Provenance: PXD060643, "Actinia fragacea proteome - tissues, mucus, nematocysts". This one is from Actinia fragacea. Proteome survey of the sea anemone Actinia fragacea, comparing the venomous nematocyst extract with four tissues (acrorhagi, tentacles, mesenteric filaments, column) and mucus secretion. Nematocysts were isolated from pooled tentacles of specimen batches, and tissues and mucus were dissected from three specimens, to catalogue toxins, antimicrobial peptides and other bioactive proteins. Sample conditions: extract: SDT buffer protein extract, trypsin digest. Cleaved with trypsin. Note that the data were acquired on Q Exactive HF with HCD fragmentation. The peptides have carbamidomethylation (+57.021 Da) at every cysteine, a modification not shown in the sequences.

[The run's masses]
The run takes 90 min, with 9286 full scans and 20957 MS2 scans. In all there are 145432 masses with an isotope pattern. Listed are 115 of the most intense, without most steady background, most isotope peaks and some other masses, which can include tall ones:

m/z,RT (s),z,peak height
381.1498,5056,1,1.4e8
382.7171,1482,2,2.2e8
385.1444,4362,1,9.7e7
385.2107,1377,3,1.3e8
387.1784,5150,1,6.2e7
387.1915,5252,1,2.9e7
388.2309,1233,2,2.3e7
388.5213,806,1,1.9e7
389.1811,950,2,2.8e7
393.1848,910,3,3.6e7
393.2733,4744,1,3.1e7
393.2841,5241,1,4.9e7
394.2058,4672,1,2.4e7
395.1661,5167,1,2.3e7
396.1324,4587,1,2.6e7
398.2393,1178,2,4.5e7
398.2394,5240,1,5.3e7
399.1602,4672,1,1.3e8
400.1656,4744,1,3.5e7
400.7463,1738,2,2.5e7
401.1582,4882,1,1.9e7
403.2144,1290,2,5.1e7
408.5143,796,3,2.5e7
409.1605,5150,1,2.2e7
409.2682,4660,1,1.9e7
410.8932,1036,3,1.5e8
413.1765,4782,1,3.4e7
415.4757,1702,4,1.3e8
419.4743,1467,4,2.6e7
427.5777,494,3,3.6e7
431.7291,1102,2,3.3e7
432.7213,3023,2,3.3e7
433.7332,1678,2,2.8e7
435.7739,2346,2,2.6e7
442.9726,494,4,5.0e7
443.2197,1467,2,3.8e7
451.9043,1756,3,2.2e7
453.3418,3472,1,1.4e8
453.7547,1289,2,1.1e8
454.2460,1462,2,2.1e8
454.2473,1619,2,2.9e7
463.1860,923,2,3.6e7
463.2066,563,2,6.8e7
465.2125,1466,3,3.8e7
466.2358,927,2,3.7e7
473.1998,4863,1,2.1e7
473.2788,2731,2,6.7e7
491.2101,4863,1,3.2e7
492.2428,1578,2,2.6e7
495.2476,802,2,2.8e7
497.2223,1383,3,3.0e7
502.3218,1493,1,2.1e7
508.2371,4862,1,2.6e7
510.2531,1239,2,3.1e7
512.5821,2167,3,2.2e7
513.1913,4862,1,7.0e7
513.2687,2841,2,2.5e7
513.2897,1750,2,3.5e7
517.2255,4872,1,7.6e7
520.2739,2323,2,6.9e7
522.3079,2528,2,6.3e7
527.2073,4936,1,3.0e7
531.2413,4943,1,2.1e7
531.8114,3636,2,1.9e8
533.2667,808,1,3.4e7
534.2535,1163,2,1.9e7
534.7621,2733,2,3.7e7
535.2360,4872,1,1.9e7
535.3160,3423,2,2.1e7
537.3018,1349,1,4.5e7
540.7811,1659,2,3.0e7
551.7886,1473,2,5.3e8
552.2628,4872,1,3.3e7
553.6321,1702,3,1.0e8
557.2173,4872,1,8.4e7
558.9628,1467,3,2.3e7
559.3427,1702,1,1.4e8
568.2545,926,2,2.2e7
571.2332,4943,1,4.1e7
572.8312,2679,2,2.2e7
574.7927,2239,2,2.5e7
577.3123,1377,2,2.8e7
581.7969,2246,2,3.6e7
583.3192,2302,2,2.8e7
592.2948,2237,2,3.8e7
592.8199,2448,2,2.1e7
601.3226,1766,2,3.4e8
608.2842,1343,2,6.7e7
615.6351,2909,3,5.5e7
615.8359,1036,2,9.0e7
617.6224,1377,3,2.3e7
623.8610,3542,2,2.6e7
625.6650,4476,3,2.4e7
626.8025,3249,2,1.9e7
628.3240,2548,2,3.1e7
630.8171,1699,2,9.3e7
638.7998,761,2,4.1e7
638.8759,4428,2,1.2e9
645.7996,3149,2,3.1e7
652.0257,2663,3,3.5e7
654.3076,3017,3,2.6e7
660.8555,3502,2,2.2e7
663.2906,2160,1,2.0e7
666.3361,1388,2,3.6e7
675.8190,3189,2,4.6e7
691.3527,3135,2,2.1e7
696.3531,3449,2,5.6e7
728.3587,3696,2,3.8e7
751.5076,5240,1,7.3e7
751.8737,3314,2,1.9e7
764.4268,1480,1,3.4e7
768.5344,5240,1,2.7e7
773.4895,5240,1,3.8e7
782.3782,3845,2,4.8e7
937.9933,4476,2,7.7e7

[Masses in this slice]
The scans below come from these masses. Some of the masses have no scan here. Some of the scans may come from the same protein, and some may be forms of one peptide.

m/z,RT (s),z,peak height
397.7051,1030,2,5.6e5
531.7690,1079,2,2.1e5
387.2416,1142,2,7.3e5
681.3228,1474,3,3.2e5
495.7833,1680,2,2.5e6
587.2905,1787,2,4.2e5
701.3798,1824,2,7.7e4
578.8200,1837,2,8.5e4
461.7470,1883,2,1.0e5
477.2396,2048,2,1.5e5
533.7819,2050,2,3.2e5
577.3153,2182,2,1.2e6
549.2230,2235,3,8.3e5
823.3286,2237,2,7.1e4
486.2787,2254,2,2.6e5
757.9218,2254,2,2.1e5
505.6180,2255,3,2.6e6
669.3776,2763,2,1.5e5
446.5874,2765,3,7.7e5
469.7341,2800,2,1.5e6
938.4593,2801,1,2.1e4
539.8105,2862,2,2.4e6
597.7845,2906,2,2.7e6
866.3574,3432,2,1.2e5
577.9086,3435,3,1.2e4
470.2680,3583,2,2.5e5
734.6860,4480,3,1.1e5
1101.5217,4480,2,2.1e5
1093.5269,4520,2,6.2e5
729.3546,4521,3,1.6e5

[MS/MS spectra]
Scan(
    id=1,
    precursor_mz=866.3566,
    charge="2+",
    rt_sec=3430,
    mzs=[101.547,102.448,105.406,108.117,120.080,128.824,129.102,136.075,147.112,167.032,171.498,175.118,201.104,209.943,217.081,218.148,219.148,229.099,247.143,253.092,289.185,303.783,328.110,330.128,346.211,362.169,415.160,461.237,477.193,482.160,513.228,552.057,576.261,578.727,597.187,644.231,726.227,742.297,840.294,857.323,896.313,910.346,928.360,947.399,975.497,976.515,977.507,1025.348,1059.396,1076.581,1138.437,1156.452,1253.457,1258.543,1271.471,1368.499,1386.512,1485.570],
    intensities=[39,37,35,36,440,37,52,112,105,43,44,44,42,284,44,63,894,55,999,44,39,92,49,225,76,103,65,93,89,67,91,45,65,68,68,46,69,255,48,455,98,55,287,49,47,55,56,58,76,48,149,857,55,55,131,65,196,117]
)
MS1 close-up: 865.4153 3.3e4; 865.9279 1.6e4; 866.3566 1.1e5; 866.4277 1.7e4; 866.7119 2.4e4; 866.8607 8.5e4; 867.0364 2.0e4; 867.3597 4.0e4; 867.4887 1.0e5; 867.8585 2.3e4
Proposed peptide: VFVDDPMAN(+0.98)GGDHDEL (very strong, 99%)
Marked peaks:
immonium F 120.080
internal PM-28 201.104
a2 219.148
internal PM 229.099
b2 247.143
internal DH 253.092
internal DDP 328.110
internal VDD 330.128
b3 346.211
internal FVD 362.169
internal DPMA 415.160
b4 461.237
internal FVDD 477.193
y4 513.228
b5 576.261
y11^2+ 578.727
y7 742.297
y8-17 840.294
y8 857.323
y9-18 910.346
y9 928.360
y10 1059.396
y11-18 1138.437
y11 1156.452
y12-18 1253.457
y12 1271.471
y13-18 1368.499
y13 1386.512
y14 1485.570

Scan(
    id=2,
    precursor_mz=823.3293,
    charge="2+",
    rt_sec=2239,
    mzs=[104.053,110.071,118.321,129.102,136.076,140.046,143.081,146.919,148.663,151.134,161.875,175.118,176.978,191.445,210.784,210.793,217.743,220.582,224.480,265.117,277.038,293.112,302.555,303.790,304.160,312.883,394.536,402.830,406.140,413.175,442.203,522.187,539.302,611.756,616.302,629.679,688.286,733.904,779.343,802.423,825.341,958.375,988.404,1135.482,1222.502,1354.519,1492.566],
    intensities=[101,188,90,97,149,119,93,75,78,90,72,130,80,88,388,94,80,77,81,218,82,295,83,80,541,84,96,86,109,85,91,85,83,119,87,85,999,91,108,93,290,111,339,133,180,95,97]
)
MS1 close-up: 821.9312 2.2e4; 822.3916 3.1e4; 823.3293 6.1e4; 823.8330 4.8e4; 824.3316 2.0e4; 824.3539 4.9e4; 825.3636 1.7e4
Proposed peptide: EYMSFYHPGDDER (very strong, 99%)
Marked peaks:
immonium M 104.053
immonium H 110.071
immonium Y 136.076
y1 175.118
a2 265.117
b2 293.112
y2 304.160
b3-18 406.140
y7^2+ 413.175
y10^2+ 611.756
y6 688.286
y7 825.341
b7 958.375
y8 988.404
y9 1135.482
y10 1222.502

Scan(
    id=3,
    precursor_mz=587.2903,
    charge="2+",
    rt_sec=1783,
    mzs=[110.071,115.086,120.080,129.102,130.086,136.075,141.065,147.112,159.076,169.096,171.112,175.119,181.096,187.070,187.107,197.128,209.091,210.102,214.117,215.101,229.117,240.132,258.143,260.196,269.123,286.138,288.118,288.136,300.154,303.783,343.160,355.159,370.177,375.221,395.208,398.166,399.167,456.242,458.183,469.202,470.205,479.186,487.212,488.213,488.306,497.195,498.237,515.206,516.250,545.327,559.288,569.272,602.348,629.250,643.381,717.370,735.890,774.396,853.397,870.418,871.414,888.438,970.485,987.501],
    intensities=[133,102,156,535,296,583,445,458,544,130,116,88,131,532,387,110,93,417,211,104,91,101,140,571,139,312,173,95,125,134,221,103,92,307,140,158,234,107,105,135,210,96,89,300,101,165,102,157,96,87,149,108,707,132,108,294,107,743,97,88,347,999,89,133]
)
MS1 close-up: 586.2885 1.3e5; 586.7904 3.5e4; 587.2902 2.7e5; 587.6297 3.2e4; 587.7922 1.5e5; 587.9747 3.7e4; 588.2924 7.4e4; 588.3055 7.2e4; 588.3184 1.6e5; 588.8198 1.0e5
Proposed peptide: ADVNGDGGLDLK (very strong, 99%)
Marked peaks:
y1-18 129.102
y1-17 130.086
y1 147.112
a2 159.076
internal GL 171.112
b2 187.070
internal DV-28 187.107
internal VN 214.117
internal DV 215.101
internal LD 229.117
a3 258.143
y2 260.196
b3 286.138
internal DGGL 343.160
y3 375.221
y4 488.306
y5 545.327
y6 602.348
b7 629.250
y7 717.370
y8 774.396
y9-17 871.414
y9 888.438
y10-17 970.485
y10 987.501

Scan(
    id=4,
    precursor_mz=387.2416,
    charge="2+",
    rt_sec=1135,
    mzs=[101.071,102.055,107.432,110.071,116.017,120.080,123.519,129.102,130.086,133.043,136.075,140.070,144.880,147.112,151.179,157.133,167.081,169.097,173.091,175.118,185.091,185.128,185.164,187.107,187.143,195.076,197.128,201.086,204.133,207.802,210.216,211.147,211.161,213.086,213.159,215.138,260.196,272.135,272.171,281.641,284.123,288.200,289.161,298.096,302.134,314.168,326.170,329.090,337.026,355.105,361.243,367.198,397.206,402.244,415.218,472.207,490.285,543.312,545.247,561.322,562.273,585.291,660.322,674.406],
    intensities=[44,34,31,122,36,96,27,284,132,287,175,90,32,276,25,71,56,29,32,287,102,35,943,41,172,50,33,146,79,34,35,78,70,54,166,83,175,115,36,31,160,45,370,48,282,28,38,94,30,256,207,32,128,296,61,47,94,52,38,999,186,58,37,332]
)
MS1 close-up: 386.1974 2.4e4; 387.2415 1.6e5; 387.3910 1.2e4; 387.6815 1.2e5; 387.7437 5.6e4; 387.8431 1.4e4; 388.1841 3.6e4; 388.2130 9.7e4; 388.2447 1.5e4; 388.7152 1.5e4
Proposed peptide: VIAETLK (very strong, 99%)
Marked peaks:
immonium E 102.055
y1-18 129.102
y1-17 130.086
y1 147.112
a2 185.164
b2 213.159
y2 260.196
internal AET-18 284.123
internal AET 302.134
internal IAE 314.168
y3 361.243
internal IAET 415.218
y4 490.285
y5-18 543.312
y5 561.322
y6 674.406

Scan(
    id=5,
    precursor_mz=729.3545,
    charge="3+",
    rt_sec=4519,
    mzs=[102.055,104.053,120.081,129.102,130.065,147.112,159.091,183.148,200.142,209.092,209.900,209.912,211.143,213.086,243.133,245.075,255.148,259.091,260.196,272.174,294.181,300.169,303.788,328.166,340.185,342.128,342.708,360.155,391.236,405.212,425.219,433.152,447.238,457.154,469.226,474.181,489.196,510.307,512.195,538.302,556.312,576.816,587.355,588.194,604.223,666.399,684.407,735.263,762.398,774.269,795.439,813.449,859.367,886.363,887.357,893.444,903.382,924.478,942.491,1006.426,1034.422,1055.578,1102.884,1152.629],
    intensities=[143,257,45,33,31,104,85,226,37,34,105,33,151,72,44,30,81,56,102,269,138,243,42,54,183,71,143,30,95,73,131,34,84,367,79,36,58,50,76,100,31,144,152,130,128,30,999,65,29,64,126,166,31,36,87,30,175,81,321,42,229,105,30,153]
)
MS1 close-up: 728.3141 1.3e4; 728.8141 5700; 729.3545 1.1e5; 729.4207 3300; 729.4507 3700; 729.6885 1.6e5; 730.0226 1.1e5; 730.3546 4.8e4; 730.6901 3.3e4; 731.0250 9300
Proposed peptide: WLFPDEDMPLEEPPVMIK (very strong, 99%)
Marked peaks:
immonium E 102.055
immonium M 104.053
immonium F 120.081
y1-18 129.102
y1 147.112
immonium W 159.091
internal PL-28 183.148
internal PL 211.143
internal PD 213.086
internal LE 243.133
internal DE 245.075
internal EE 259.091
y2 260.196
a2 272.174
y5^2+ 294.181
b2 300.169
internal PVM 328.166
internal PLE 340.185
internal PDE 342.128
y6^2+ 342.708
internal FPD 360.155
y3 391.236
internal PPVM 425.219
b3 447.238
internal PDED 457.154
internal PLEE 469.226
internal FPDE 489.196
internal PPVMI 538.302
y10^2+ 576.816
y5 587.355
internal PDEDM 588.194
y6 684.407
y7-18 795.439
y7 813.449
b7 903.382
y8-18 924.478
y8 942.491
a8 1006.426
b8 1034.422
y9 1055.578
y10 1152.629

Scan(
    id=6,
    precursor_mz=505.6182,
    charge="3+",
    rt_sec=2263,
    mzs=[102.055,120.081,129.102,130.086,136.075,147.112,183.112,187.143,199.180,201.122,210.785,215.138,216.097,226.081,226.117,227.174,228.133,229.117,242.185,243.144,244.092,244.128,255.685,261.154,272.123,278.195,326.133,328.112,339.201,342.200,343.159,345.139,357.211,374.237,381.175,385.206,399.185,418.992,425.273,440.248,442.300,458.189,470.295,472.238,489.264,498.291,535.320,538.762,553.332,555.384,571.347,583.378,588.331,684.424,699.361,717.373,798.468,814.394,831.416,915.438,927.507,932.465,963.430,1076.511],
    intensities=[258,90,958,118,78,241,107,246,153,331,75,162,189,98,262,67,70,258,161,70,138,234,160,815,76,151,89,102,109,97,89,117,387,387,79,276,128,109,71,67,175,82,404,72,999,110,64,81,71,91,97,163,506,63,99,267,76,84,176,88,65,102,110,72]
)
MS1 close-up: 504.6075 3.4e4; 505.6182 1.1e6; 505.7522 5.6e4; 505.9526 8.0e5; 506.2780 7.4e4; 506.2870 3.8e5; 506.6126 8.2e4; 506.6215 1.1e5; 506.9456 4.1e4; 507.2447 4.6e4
Proposed peptide: LKDIITNEVDLNK (very strong, 99%)
Marked peaks:
immonium E 102.055
y1-18 129.102
y1-17 130.086
y1 147.112
internal IT-28 187.143
internal II-28 199.180
internal DI-28 201.122
internal IT 215.138
internal TN 216.097
internal NE-18 226.081
internal II 227.174
internal LN 228.133
internal DI 229.117
b2 242.185
y2-18 243.144
internal NE 244.092
y2-17 244.128
y2 261.154
b3-18 339.201
internal DII 342.200
internal NEV 343.159
internal TNE 345.139
b3 357.211
y3 374.237
a4 442.300
internal NEVD 458.189
b4 470.295
y4-17 472.238
y4 489.264
a5 555.384
b5 583.378
y5 588.331
b6 684.424
y6-18 699.361
y6 717.373
b7 798.468
y7-17 814.394
y7 831.416
y8-17 915.438
b8 927.507
y8 932.465

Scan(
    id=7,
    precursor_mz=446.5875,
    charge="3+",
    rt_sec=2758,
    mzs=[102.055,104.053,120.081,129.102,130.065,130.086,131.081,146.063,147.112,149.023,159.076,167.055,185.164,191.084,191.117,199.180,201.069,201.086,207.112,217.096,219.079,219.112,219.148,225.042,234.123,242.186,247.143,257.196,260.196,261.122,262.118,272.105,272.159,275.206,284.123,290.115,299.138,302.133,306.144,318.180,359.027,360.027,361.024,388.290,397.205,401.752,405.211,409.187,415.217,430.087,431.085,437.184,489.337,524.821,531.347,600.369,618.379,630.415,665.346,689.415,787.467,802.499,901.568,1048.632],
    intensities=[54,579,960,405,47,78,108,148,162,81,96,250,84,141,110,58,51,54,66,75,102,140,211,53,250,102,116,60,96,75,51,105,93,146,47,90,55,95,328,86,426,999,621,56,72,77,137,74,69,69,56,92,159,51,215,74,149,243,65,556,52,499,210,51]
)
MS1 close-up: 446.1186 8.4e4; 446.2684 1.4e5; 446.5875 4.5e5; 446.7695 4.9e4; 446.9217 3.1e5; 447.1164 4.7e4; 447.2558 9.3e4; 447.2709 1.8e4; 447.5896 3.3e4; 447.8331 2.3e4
Proposed peptide: MSAFVIAETLKK (very strong, 99%)
Marked peaks:
immonium E 102.055
immonium M 104.053
immonium F 120.081
y1-18 129.102
y1-17 130.086
internal SA-28 131.081
y1 147.112
internal SA 159.076
a2 191.084
internal AF-28 191.117
b2-18 201.069
internal AE 201.086
b2 219.079
internal AF 219.112
internal FV-28 219.148
internal LK 242.186
internal FV 247.143
y2-18 257.196
a3 262.118
b3-18 272.105
y2 275.206
internal AET-18 284.123
b3 290.115
internal AET 302.133
internal SAF 306.144
internal AFV 318.180
y3 388.290
y7^2+ 401.752
internal SAFV 405.211
a4 409.187
internal IAET 415.217
b4 437.184
y4 489.337
y9^2+ 524.821
y5-18 600.369
y5 618.379
y6 689.415
y7 802.499
y8 901.568
y9 1048.632

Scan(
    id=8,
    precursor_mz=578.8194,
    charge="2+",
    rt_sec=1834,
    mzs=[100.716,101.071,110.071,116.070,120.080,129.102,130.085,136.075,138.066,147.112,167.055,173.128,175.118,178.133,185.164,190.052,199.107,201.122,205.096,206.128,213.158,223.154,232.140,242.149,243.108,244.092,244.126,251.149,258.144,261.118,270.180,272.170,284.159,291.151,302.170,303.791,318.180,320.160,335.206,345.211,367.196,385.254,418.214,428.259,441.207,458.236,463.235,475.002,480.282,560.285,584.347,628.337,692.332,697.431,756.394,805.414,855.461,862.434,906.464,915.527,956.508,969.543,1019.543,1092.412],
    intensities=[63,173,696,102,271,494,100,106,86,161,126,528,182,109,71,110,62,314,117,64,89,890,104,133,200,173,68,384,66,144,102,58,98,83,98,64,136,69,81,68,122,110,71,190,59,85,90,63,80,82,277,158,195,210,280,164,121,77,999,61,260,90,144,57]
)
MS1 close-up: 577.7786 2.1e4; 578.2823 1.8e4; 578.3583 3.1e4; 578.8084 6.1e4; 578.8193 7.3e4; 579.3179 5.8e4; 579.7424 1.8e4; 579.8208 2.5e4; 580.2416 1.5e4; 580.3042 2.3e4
Proposed peptide: TVTVQAGDIPR (very strong, 99%)
Marked peaks:
immonium Q 101.071
a2 173.128
y1 175.118
b2 201.122
y2 272.170
b3-18 284.159
b3 302.170
y3 385.254
y6 628.337
y7 756.394
y8 855.461
y9 956.508

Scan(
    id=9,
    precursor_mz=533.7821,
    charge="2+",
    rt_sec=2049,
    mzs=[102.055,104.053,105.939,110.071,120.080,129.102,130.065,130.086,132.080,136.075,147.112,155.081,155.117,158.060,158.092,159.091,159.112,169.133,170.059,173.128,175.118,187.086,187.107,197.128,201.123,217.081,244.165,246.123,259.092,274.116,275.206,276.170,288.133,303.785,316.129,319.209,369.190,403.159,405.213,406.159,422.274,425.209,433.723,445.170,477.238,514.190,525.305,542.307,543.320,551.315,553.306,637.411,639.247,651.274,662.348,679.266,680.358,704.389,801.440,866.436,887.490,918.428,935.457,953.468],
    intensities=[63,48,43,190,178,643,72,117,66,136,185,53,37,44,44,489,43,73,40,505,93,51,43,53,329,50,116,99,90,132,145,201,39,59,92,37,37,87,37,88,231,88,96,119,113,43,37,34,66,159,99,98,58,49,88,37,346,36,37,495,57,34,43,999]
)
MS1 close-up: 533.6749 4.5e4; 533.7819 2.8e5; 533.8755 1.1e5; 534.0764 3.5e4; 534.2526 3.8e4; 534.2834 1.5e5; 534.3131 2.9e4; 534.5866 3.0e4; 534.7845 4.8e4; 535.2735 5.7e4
Proposed peptide: ISWEEFKK (very strong, 99%)
Marked peaks:
immonium E 102.055
immonium F 120.080
y1-18 129.102
y1-17 130.086
y1 147.112
immonium W 159.091
a2 173.128
b2 201.123
internal SW-28 246.123
internal EE 259.092
internal SW 274.116
y2 275.206
internal FK 276.170
internal WE-28 288.133
internal WE 316.129
b3-18 369.190
internal SWE 403.159
internal EFK 405.213
internal EEF 406.159
y3 422.274
y6-17^2+ 425.209
y6^2+ 433.723
internal WEE 445.170
y7^2+ 477.238
y4 551.315
y5-18 662.348
y5 680.358
y6 866.436
y7-18 935.457
y7 953.468

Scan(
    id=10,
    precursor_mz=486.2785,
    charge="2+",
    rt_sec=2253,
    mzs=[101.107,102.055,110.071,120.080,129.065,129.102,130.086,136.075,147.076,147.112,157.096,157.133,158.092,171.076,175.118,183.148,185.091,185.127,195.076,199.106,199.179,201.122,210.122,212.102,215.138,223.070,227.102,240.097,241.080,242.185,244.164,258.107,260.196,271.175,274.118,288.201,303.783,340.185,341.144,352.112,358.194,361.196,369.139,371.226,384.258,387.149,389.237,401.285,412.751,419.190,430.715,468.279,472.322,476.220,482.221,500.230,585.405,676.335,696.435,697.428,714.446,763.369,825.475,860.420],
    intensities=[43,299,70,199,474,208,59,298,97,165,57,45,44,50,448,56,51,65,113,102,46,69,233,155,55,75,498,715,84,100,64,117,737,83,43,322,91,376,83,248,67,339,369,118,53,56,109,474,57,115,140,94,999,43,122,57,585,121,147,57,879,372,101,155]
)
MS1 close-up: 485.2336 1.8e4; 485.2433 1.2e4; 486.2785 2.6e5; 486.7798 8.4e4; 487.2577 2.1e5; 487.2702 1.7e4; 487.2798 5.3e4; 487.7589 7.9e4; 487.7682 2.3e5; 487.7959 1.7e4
Proposed peptide: EQELALIR (very strong, 99%)
Marked peaks:
a1 102.055
internal LA-28 157.133
y1-17 158.092
y1 175.118
internal LA 185.127
b2-18 240.097
b2-17 241.080
b2 258.107
y2-17 271.175
y2 288.201
b3-18 369.139
y3-17 384.258
b3 387.149
y3 401.285
y7-18^2+ 412.751
y4 472.322
b4-18 482.221
b4 500.230
y5 585.405
y6-18 696.435
y6 714.446
y7-17 825.475

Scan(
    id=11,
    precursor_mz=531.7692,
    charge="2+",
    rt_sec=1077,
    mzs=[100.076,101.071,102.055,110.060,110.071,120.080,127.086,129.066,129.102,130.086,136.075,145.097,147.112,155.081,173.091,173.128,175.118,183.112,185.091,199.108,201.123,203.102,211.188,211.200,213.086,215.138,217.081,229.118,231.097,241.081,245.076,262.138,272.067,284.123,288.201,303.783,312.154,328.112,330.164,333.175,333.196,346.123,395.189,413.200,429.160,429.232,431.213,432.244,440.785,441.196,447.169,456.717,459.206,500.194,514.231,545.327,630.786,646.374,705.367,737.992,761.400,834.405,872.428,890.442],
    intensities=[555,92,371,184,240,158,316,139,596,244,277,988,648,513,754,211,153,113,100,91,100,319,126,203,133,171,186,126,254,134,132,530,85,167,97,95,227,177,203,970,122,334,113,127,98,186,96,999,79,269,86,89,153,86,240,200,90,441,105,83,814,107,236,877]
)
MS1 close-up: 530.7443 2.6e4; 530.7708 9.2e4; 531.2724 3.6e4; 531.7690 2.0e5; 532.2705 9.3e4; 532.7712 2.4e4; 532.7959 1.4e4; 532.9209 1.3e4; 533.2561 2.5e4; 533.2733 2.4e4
Proposed peptide: ATEDTIVADK (very strong, 99%)
Marked peaks:
immonium E 102.055
y1-18 129.102
y1-17 130.086
a2 145.097
y1 147.112
b2-18 155.081
b2 173.091
internal TE-28 203.102
internal TE-18 213.086
internal TI 215.138
internal DT 217.081
internal TE 231.097
internal ED 245.076
y2 262.138
b3-18 284.123
internal DTI-18 312.154
internal TED-18 328.112
internal DTI 330.164
y3 333.175
internal TED 346.123
internal DTIV 429.232
y4 432.244
internal TEDT 447.169
internal EDTI 459.206
b5-18 500.194
y5 545.327
y6 646.374
y7 761.400
y8-18 872.428
y8 890.442

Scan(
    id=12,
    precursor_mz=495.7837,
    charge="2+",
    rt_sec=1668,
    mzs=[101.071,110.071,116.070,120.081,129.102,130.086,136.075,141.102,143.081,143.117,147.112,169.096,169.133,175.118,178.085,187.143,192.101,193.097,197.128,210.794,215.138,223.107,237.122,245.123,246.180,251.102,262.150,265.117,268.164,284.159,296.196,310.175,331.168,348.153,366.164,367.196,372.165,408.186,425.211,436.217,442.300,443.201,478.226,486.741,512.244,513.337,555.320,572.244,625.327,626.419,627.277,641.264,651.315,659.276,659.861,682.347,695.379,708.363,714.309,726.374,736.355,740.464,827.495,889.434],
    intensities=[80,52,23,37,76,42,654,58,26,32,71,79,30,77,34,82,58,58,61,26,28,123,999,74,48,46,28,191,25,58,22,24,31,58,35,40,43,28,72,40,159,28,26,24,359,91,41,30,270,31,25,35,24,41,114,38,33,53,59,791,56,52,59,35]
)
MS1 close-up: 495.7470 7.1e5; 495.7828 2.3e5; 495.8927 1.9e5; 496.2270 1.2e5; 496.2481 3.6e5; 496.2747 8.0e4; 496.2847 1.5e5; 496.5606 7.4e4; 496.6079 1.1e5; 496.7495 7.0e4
Proposed peptide: YSNLAPVVK (strong, 95%)
Marked peaks:
y1-18 129.102
y1-17 130.086
immonium Y 136.075
y1 147.112
a2 223.107
y2 246.180
b2 251.102
internal APV 268.164
internal PVV 296.196
y4 442.300
b4 478.226
y5 513.337
y6 626.419
y7 740.464
y8 827.495

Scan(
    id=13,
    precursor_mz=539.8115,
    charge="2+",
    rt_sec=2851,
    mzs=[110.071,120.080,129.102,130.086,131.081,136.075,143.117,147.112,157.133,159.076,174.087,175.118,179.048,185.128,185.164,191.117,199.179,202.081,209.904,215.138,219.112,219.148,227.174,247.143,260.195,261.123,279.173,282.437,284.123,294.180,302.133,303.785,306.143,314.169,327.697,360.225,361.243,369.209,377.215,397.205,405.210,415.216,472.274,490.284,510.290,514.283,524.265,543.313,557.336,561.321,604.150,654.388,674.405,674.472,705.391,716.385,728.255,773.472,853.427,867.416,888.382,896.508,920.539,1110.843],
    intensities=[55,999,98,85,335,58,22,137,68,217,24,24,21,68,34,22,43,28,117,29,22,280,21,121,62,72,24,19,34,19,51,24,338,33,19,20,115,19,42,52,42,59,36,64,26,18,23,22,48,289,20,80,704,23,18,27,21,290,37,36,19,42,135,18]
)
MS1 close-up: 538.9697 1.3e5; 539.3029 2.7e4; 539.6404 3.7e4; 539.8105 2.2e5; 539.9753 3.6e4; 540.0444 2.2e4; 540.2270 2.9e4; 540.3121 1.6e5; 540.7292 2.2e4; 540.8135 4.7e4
Compared with scan 4, the neutral mass is about 305.14 Da heavier. The peaks in common include scan 4's y1, y2, y3, y4, y5 and y6.
Proposed peptide: SAFVIAETLK (very strong, 99%)
Marked peaks:
immonium F 120.080
y1-18 129.102
y1-17 130.086
a2 131.081
y1 147.112
internal IA-28 157.133
b2 159.076
internal IA 185.128
internal AF-28 191.117
internal TL 215.138
internal AF 219.112
internal FV-28 219.148
internal FV 247.143
y2 260.195
internal AET-18 284.123
internal AET 302.133
b3 306.143
internal IAE 314.169
internal FVI 360.225
y3 361.243
a4 377.215
b4 405.210
internal IAET 415.216
y4-18 472.274
y4 490.284
y5-18 543.313
y5 561.321
y6 674.405
y7 773.472
y8 920.539

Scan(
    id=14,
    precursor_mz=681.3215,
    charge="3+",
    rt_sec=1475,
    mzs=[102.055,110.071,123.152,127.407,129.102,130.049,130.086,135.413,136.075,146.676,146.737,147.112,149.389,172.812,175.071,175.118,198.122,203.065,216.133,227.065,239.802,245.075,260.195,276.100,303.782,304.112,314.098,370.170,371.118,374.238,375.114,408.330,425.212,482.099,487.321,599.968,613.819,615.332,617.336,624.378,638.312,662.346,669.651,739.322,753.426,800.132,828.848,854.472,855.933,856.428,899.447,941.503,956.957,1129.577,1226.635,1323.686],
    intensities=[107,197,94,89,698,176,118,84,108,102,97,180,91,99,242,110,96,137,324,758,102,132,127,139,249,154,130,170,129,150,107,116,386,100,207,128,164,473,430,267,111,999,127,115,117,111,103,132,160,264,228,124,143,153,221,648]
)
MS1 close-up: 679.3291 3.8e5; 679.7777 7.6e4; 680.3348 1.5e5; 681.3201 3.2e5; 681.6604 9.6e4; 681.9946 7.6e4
Proposed peptide: (+42.01)-SDSGDSKPPSTSTEHINLK (strong, 90%)
Marked peaks:
a1 102.055
immonium H 110.071
y1-18 129.102
b1 130.049
y1-17 130.086
y1 147.112
internal DS-28 175.071
internal SK-18 198.122
internal DS 203.065
internal SK 216.133
b2-18 227.065
b2 245.075
y2 260.195
a3 304.112
b3-18 314.098
b4-18 371.118
y3 374.238
internal DSGD 375.114
y4 487.321
y17^3+ 599.968
y11^2+ 613.819
y5 624.378
y18^3+ 638.312
y12^2+ 662.346
y6 753.426
y7 854.472
y16^2+ 855.933
y16^2+ 13C 856.428
y17^2+ 899.447
y8 941.503
y18^2+ 956.957
y10 1129.577
y11 1226.635
y12 1323.686

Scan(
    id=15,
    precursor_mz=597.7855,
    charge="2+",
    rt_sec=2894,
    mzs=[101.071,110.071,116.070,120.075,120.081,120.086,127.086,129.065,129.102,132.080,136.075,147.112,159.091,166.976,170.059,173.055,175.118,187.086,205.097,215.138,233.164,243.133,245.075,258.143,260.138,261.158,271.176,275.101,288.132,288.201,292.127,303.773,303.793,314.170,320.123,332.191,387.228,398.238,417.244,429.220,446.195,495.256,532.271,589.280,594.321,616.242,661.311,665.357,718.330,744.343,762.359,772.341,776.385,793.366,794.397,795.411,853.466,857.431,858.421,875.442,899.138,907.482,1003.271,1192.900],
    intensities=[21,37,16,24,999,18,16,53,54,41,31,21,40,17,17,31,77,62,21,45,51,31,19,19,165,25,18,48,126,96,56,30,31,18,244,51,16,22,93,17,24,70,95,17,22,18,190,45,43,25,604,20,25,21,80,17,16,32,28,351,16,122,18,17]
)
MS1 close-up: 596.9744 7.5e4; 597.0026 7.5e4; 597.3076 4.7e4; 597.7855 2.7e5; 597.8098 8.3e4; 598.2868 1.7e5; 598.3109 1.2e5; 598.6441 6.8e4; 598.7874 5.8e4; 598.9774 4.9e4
Proposed peptide: DGFLTEDEIR (very strong, 99%)
Marked peaks:
immonium F 120.081
b2 173.055
y1 175.118
internal GF 205.097
internal LT 215.138
internal FL-28 233.164
internal EI 243.133
internal ED 245.075
internal FL 261.158
y2-17 271.176
y2 288.201
a3 292.127
b3 320.123
y3 417.244
y7-18^2+ 429.220
y4 532.271
y5 661.311
y6-18 744.343
y6 762.359
y7-18 857.431
y7-17 858.421
y7 875.442

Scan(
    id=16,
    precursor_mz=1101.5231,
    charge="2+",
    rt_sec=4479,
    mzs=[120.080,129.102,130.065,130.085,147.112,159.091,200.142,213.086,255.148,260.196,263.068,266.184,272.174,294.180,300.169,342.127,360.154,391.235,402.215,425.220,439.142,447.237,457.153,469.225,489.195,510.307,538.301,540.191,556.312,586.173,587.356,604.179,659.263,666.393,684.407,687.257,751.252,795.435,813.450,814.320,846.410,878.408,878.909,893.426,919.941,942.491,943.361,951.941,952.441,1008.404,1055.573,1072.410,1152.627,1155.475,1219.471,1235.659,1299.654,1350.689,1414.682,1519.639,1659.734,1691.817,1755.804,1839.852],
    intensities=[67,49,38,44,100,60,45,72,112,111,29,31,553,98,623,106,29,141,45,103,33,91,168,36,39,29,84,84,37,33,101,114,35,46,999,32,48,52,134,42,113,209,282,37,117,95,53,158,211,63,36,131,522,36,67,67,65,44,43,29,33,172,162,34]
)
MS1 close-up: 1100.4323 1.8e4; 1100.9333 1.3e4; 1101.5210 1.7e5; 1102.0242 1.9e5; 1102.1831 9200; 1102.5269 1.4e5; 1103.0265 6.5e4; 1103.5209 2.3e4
Against scan 5, this peptide measures about 15.99 Da heavier. Recurring here: that scan's y2, y3, y5, y6, y7, y8, y9 and y10.
Proposed peptide: WLFPDEDM(+15.99)PLEEPPVMIK (very strong, 99%)
Marked peaks:
immonium F 120.080
y1-18 129.102
y1-17 130.085
y1 147.112
immonium W 159.091
internal PD 213.086
y2 260.196
internal DM(+15.99) 263.068
a2 272.174
internal PPV 294.180
b2 300.169
internal PDE 342.127
internal FPD 360.154
y3 391.235
internal PPVM 425.220
b3 447.237
internal PDED 457.153
internal PLEE 469.225
internal FPDE 489.195
internal PPVMI 538.301
y5 587.356
y6 684.407
y7-18 795.435
y7 813.450
y15-64^2+ 846.410
y15^2+ 878.408
y15^2+ 13C 878.909
y16-64^2+ 919.941
y8 942.491
y16^2+ 951.941
y16^2+ 13C 952.441
y9 1055.573
y10 1152.627
y11-64 1235.659
y11 1299.654
y12-64 1350.689
y12 1414.682
y15-64 1691.817
y15 1755.804

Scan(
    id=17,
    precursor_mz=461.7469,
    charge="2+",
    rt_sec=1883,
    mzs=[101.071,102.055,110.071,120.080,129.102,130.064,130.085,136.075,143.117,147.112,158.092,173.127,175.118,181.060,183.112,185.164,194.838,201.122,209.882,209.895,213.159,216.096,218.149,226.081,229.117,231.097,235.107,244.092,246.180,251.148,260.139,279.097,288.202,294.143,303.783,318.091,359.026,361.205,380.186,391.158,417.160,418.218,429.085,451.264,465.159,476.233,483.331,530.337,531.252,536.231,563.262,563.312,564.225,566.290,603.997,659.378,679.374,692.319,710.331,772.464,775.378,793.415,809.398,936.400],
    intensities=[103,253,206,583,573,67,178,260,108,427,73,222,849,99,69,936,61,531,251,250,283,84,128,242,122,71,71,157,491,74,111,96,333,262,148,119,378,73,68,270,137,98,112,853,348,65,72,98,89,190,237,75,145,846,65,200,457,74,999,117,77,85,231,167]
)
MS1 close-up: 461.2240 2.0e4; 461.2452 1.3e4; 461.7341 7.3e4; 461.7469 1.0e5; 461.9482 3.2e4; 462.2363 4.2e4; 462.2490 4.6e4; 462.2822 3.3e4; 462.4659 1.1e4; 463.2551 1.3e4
Proposed peptide: IVFSDDVK (very strong, 99%)
Marked peaks:
immonium F 120.080
y1-18 129.102
y1-17 130.085
y1 147.112
a2 185.164
b2 213.159
y2 246.180
internal SDD 318.091
y3 361.205
internal SDDV 417.160
internal FSDD 465.159
y4 476.233
y5 563.262
y6-18 692.319
y6 710.331
y7 809.398

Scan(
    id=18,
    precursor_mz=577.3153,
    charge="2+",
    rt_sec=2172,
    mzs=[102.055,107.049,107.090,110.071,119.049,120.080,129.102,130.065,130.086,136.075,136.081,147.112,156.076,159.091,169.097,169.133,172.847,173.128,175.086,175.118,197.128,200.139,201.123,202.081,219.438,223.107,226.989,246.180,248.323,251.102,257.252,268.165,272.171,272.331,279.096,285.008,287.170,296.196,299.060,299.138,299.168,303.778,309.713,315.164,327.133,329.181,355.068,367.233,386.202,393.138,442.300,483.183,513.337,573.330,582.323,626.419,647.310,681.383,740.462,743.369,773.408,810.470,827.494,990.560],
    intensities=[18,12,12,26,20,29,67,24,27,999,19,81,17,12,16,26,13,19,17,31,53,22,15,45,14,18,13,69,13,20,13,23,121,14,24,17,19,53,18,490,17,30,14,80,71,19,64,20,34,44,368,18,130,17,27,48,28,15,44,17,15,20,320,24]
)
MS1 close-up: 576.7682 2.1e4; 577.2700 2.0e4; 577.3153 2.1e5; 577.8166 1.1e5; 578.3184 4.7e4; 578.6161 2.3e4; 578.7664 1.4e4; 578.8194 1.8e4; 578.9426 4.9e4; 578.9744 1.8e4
Relative to scan 12, this peptide measures about 163.06 Da heavier. The peaks in common include that scan's y1, y2, y4, y5, y6, y7 and y8.
Proposed peptide: YYSNLAPVVK (very strong, 99%)
Marked peaks:
y1-18 129.102
y1-17 130.086
immonium Y 136.075
y1 147.112
internal AP 169.097
internal PV-28 169.133
internal PV 197.128
internal SN 202.081
internal YS-28 223.107
y2 246.180
internal YS 251.102
internal APV 268.165
internal PVV 296.196
a2 299.138
internal NLA 299.168
internal SNL 315.164
b2 327.133
internal APVV 367.233
internal SNLA 386.202
y4 442.300
y5 513.337
y6 626.419
y7 740.462
y8-17 810.470
y8 827.494
y9 990.560

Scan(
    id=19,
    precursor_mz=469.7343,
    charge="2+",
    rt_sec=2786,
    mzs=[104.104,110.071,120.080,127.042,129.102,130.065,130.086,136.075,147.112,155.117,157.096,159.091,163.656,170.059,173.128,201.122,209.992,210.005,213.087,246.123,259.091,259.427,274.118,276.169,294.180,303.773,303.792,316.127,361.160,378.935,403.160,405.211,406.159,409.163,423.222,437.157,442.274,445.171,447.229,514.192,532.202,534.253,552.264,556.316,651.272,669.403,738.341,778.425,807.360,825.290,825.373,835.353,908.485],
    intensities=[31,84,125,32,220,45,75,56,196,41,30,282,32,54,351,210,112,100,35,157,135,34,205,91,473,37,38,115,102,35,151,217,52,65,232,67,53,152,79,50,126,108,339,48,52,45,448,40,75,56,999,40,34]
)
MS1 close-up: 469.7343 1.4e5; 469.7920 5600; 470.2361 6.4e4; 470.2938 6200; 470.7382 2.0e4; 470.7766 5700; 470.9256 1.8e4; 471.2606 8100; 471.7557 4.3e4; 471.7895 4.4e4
Against scan 9, the neutral mass is about 128.10 Da lighter. Recurring here: that scan's b2 and y1. Moved by the same mass: scan 9's y3 to 294.180 (y2 here), y4 to 423.222 (y3 here), y5 to 552.264 (y4 here), y6 to 738.341 (y5 here), y7 to 825.373 (y6 here).
Proposed peptide: ISWEEFK (very strong, 99%)
Marked peaks:
immonium F 120.080
y1-18 129.102
y1-17 130.086
y1 147.112
immonium W 159.091
a2 173.128
b2 201.122
internal SW-28 246.123
internal EE 259.091
internal SW 274.118
y2-18 276.169
y2 294.180
internal WE 316.127
y5-17^2+ 361.160
internal SWE 403.160
y3-18 405.211
internal EEF 406.159
y3 423.222
internal WEE 445.171
internal SWEE 532.202
y4-18 534.253
y4 552.264
y5 738.341
y6-18 807.360
y6 825.373

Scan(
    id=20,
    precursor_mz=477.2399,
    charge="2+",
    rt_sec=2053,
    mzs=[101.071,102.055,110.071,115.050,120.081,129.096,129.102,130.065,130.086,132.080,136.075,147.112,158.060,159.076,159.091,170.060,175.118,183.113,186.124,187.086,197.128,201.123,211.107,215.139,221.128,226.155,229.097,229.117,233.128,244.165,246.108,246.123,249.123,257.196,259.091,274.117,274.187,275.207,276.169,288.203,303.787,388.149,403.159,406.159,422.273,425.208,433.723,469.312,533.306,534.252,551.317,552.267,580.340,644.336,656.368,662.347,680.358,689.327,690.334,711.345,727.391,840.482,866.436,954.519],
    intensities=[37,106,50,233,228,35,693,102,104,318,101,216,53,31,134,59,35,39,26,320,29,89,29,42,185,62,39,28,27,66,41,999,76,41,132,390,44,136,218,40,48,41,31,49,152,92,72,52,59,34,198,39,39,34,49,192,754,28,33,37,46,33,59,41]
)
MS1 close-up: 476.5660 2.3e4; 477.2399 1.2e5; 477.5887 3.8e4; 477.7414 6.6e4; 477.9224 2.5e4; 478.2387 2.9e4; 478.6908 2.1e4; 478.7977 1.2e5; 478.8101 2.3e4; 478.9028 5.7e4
Against scan 9, the neutral mass is about 113.08 Da lighter. The two peak together, so the shorter may have broken off the longer in the ion source. Recurring here: scan 9's y1, y2, y3, y4, y5, y6 and y6^2+.
Proposed peptide: SWEEFKK (very strong, 99%)
Marked peaks:
immonium E 102.055
immonium F 120.081
y1-18 129.102
y1-17 130.086
y1 147.112
immonium W 159.091
a2 246.123
y2-18 257.196
internal EE 259.091
b2 274.117
y2 275.207
internal FK 276.169
internal EEF-18 388.149
b3 403.159
internal EEF 406.159
y3 422.273
y6-17^2+ 425.208
y6^2+ 433.723
y4-18 533.306
internal EEFK 534.252
y4 551.317
y5-18 662.347
y5 680.358
y6 866.436

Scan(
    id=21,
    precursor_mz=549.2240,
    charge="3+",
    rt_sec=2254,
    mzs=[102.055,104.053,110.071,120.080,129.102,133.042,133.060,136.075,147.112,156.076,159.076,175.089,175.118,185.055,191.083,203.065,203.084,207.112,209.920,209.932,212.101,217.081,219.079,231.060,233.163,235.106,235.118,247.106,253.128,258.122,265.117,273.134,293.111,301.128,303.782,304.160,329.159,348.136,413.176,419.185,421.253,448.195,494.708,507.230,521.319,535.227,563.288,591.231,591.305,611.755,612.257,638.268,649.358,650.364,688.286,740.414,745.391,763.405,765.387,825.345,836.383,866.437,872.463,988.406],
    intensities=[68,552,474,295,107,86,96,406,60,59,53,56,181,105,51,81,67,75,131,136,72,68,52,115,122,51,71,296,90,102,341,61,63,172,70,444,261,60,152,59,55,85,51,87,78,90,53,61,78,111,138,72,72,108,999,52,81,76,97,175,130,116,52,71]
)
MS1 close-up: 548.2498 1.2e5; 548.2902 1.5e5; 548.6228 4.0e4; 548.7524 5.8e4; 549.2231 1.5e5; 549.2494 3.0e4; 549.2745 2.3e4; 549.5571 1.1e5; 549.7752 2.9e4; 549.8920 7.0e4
Same neutral mass as scan 2, in a different charge state and at about the same time. Recurring here: that scan's b2, y1, y2, y6, y7, y7^2+, y8 and y10^2+.
Proposed peptide: EYMSFYHPGDDER (very strong, 99%)
Marked peaks:
a1 102.055
immonium M 104.053
immonium H 110.071
immonium F 120.080
immonium Y 136.075
y1 175.118
internal MS-28 191.083
internal DD-28 203.065
internal SF-28 207.112
internal MS 219.079
internal DD 231.060
internal SF 235.106
internal HP 235.118
a2 265.117
internal YH-28 273.134
b2 293.111
internal YH 301.128
y2 304.160
y7^2+ 413.176
y3 419.185
internal FYH 448.195
y8^2+ 494.708
internal SFYH 535.227
y5 591.231
y10^2+ 611.755
y10^2+ 13C 612.257
y6 688.286
y7 825.345
y8 988.406

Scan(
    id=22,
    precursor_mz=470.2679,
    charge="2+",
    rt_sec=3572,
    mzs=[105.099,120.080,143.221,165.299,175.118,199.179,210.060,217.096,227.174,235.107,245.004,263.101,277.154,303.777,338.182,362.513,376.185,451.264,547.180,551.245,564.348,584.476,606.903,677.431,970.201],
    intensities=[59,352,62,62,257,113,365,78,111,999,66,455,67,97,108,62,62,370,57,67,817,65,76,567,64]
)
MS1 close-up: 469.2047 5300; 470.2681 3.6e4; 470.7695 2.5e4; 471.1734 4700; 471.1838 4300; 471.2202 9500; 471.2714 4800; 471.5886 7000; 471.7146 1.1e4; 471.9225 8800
Proposed peptide: DFIILYR (very strong, 99%)
Marked peaks:
immonium F 120.080
y1 175.118
internal II-28 199.179
internal II 227.174
a2 235.107
b2 263.101
internal LY 277.154
y2 338.182
b3 376.185
y3 451.264
y4 564.348
y5 677.431

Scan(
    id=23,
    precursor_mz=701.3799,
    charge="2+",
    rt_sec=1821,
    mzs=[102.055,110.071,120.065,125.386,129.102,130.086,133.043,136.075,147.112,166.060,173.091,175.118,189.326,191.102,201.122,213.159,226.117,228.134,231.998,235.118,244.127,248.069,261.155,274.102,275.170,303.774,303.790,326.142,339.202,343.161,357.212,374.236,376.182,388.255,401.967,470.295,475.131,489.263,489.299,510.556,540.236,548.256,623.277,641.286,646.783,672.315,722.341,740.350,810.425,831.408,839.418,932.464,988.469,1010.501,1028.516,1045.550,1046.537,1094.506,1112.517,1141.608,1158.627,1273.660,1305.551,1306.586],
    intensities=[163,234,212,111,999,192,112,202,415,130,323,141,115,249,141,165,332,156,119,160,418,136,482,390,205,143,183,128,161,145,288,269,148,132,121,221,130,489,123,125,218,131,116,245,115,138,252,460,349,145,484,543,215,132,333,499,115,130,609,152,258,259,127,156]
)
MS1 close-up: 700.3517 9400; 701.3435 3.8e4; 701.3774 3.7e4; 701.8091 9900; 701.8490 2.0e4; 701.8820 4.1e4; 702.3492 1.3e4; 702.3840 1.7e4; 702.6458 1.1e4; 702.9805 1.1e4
Against scan 6, the neutral mass is about 113.09 Da lighter. The peaks in common include that scan's y1, y2, y3, y4, y7 and y8. Shifted by that mass: scan 6's b3 to 244.127 (b2 here), b4 to 357.212 (b3 here), b5 to 470.295 (b4 here).
Proposed peptide: KDIITNEVDLNK (very strong, 99%)
Marked peaks:
immonium E 102.055
y1-18 129.102
y1-17 130.086
y1 147.112
b2-18 226.117
b2 244.127
y2 261.155
b3-18 339.202
internal NEV 343.161
b3 357.212
y3 374.236
b4 470.295
y4 489.263
y7 831.408
y8 932.464
b9-18 1010.501
b9 1028.516
y9 1045.550
b10 1141.608
y10 1158.627
y11 1273.660

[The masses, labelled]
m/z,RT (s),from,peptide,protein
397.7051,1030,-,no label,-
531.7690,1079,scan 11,ATEDTIVADK,Proteasome subunit beta (A0A6P8I530)
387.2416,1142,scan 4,VIAETLK,Reticulocalbin-2-like (A0A6P8HFX3)
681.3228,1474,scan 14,(+42.01)-SDSGDSKPPSTSTEHINLK,Small ubiquitin-related modifier (A0A6P8JFU1)
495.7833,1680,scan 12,YSNLAPVVK,Failed axon connections homolog (A0A6P8HM51)
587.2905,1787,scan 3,ADVNGDGGLDLK,Reticulocalbin-2-like (A0A6P8HFX3)
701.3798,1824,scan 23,KDIITNEVDLNK,Reticulocalbin-2-like (A0A6P8HFX3)
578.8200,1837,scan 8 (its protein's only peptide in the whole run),TVTVQAGDIPR,Uncharacterized protein LOC116288152 (A0A6P8HDV8) (rests on one peptide)
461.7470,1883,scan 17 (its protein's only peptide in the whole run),IVFSDDVK,Serine/threonine-protein phosphatase 6 regulatory subunit 3-like (A0A6P8IGW5) (rests on one peptide)
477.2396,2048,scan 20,SWEEFKK,Reticulocalbin-2-like (A0A6P8HFX3)
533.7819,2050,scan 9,ISWEEFKK,Reticulocalbin-2-like (A0A6P8HFX3)
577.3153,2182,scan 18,YYSNLAPVVK,Failed axon connections homolog (A0A6P8HM51)
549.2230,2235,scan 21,EYMSFYHPGDDER,Reticulocalbin-2-like (A0A6P8HFX3)
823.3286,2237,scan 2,EYMSFYHPGDDER,Reticulocalbin-2-like (A0A6P8HFX3)
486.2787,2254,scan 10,EQELALIR,Dipeptidyl peptidase 2-like (A0A6P8ILP8)
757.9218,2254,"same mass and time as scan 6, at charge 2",LKDIITNEVDLNK,Reticulocalbin-2-like (A0A6P8HFX3)
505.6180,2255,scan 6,LKDIITNEVDLNK,Reticulocalbin-2-like (A0A6P8HFX3)
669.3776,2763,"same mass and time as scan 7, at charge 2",MSAFVIAETLKK,Reticulocalbin-2-like (A0A6P8HFX3)
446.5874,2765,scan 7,MSAFVIAETLKK,Reticulocalbin-2-like (A0A6P8HFX3)
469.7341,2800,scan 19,ISWEEFK,Reticulocalbin-2-like (A0A6P8HFX3)
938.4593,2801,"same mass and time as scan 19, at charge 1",ISWEEFK,Reticulocalbin-2-like (A0A6P8HFX3)
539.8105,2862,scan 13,SAFVIAETLK,Reticulocalbin-2-like (A0A6P8HFX3)
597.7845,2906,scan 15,DGFLTEDEIR,Reticulocalbin-2-like (A0A6P8HFX3)
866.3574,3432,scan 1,VFVDDPMAN(+0.98)GGDHDEL,Reticulocalbin-2-like (A0A6P8HFX3)
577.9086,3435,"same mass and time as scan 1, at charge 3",VFVDDPMAN(+0.98)GGDHDEL,Reticulocalbin-2-like (A0A6P8HFX3)
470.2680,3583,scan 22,DFIILYR,Mammalian ependymin-related protein 1-like (A0A6P8I695)
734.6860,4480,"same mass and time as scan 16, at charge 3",WLFPDEDM(+15.99)PLEEPPVMIK,Reticulocalbin-2-like (A0A6P8HFX3)
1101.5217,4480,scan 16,WLFPDEDM(+15.99)PLEEPPVMIK,Reticulocalbin-2-like (A0A6P8HFX3)
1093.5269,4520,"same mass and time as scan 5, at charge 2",WLFPDEDMPLEEPPVMIK,Reticulocalbin-2-like (A0A6P8HFX3)
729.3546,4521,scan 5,WLFPDEDMPLEEPPVMIK,Reticulocalbin-2-like (A0A6P8HFX3)

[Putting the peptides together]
- Scans 1, 2, 3, 4, 5, 6, 7, 9, 13, 15, 16, 19, 20, 21 and 23: 13 peptides of Reticulocalbin-2-like (LOC116288785, A0A6P8HFX3, Actinia tenebrosa). These scans cover residues 146-168, 198-205, 228-264, 317-334 and 355-370 of its 370 residues.
- Scans 12 and 18: 2 peptides of Failed axon connections homolog (LOC116292858, A0A6P8HM51, Actinia tenebrosa). These scans cover residues 183-192 of its 402 residues.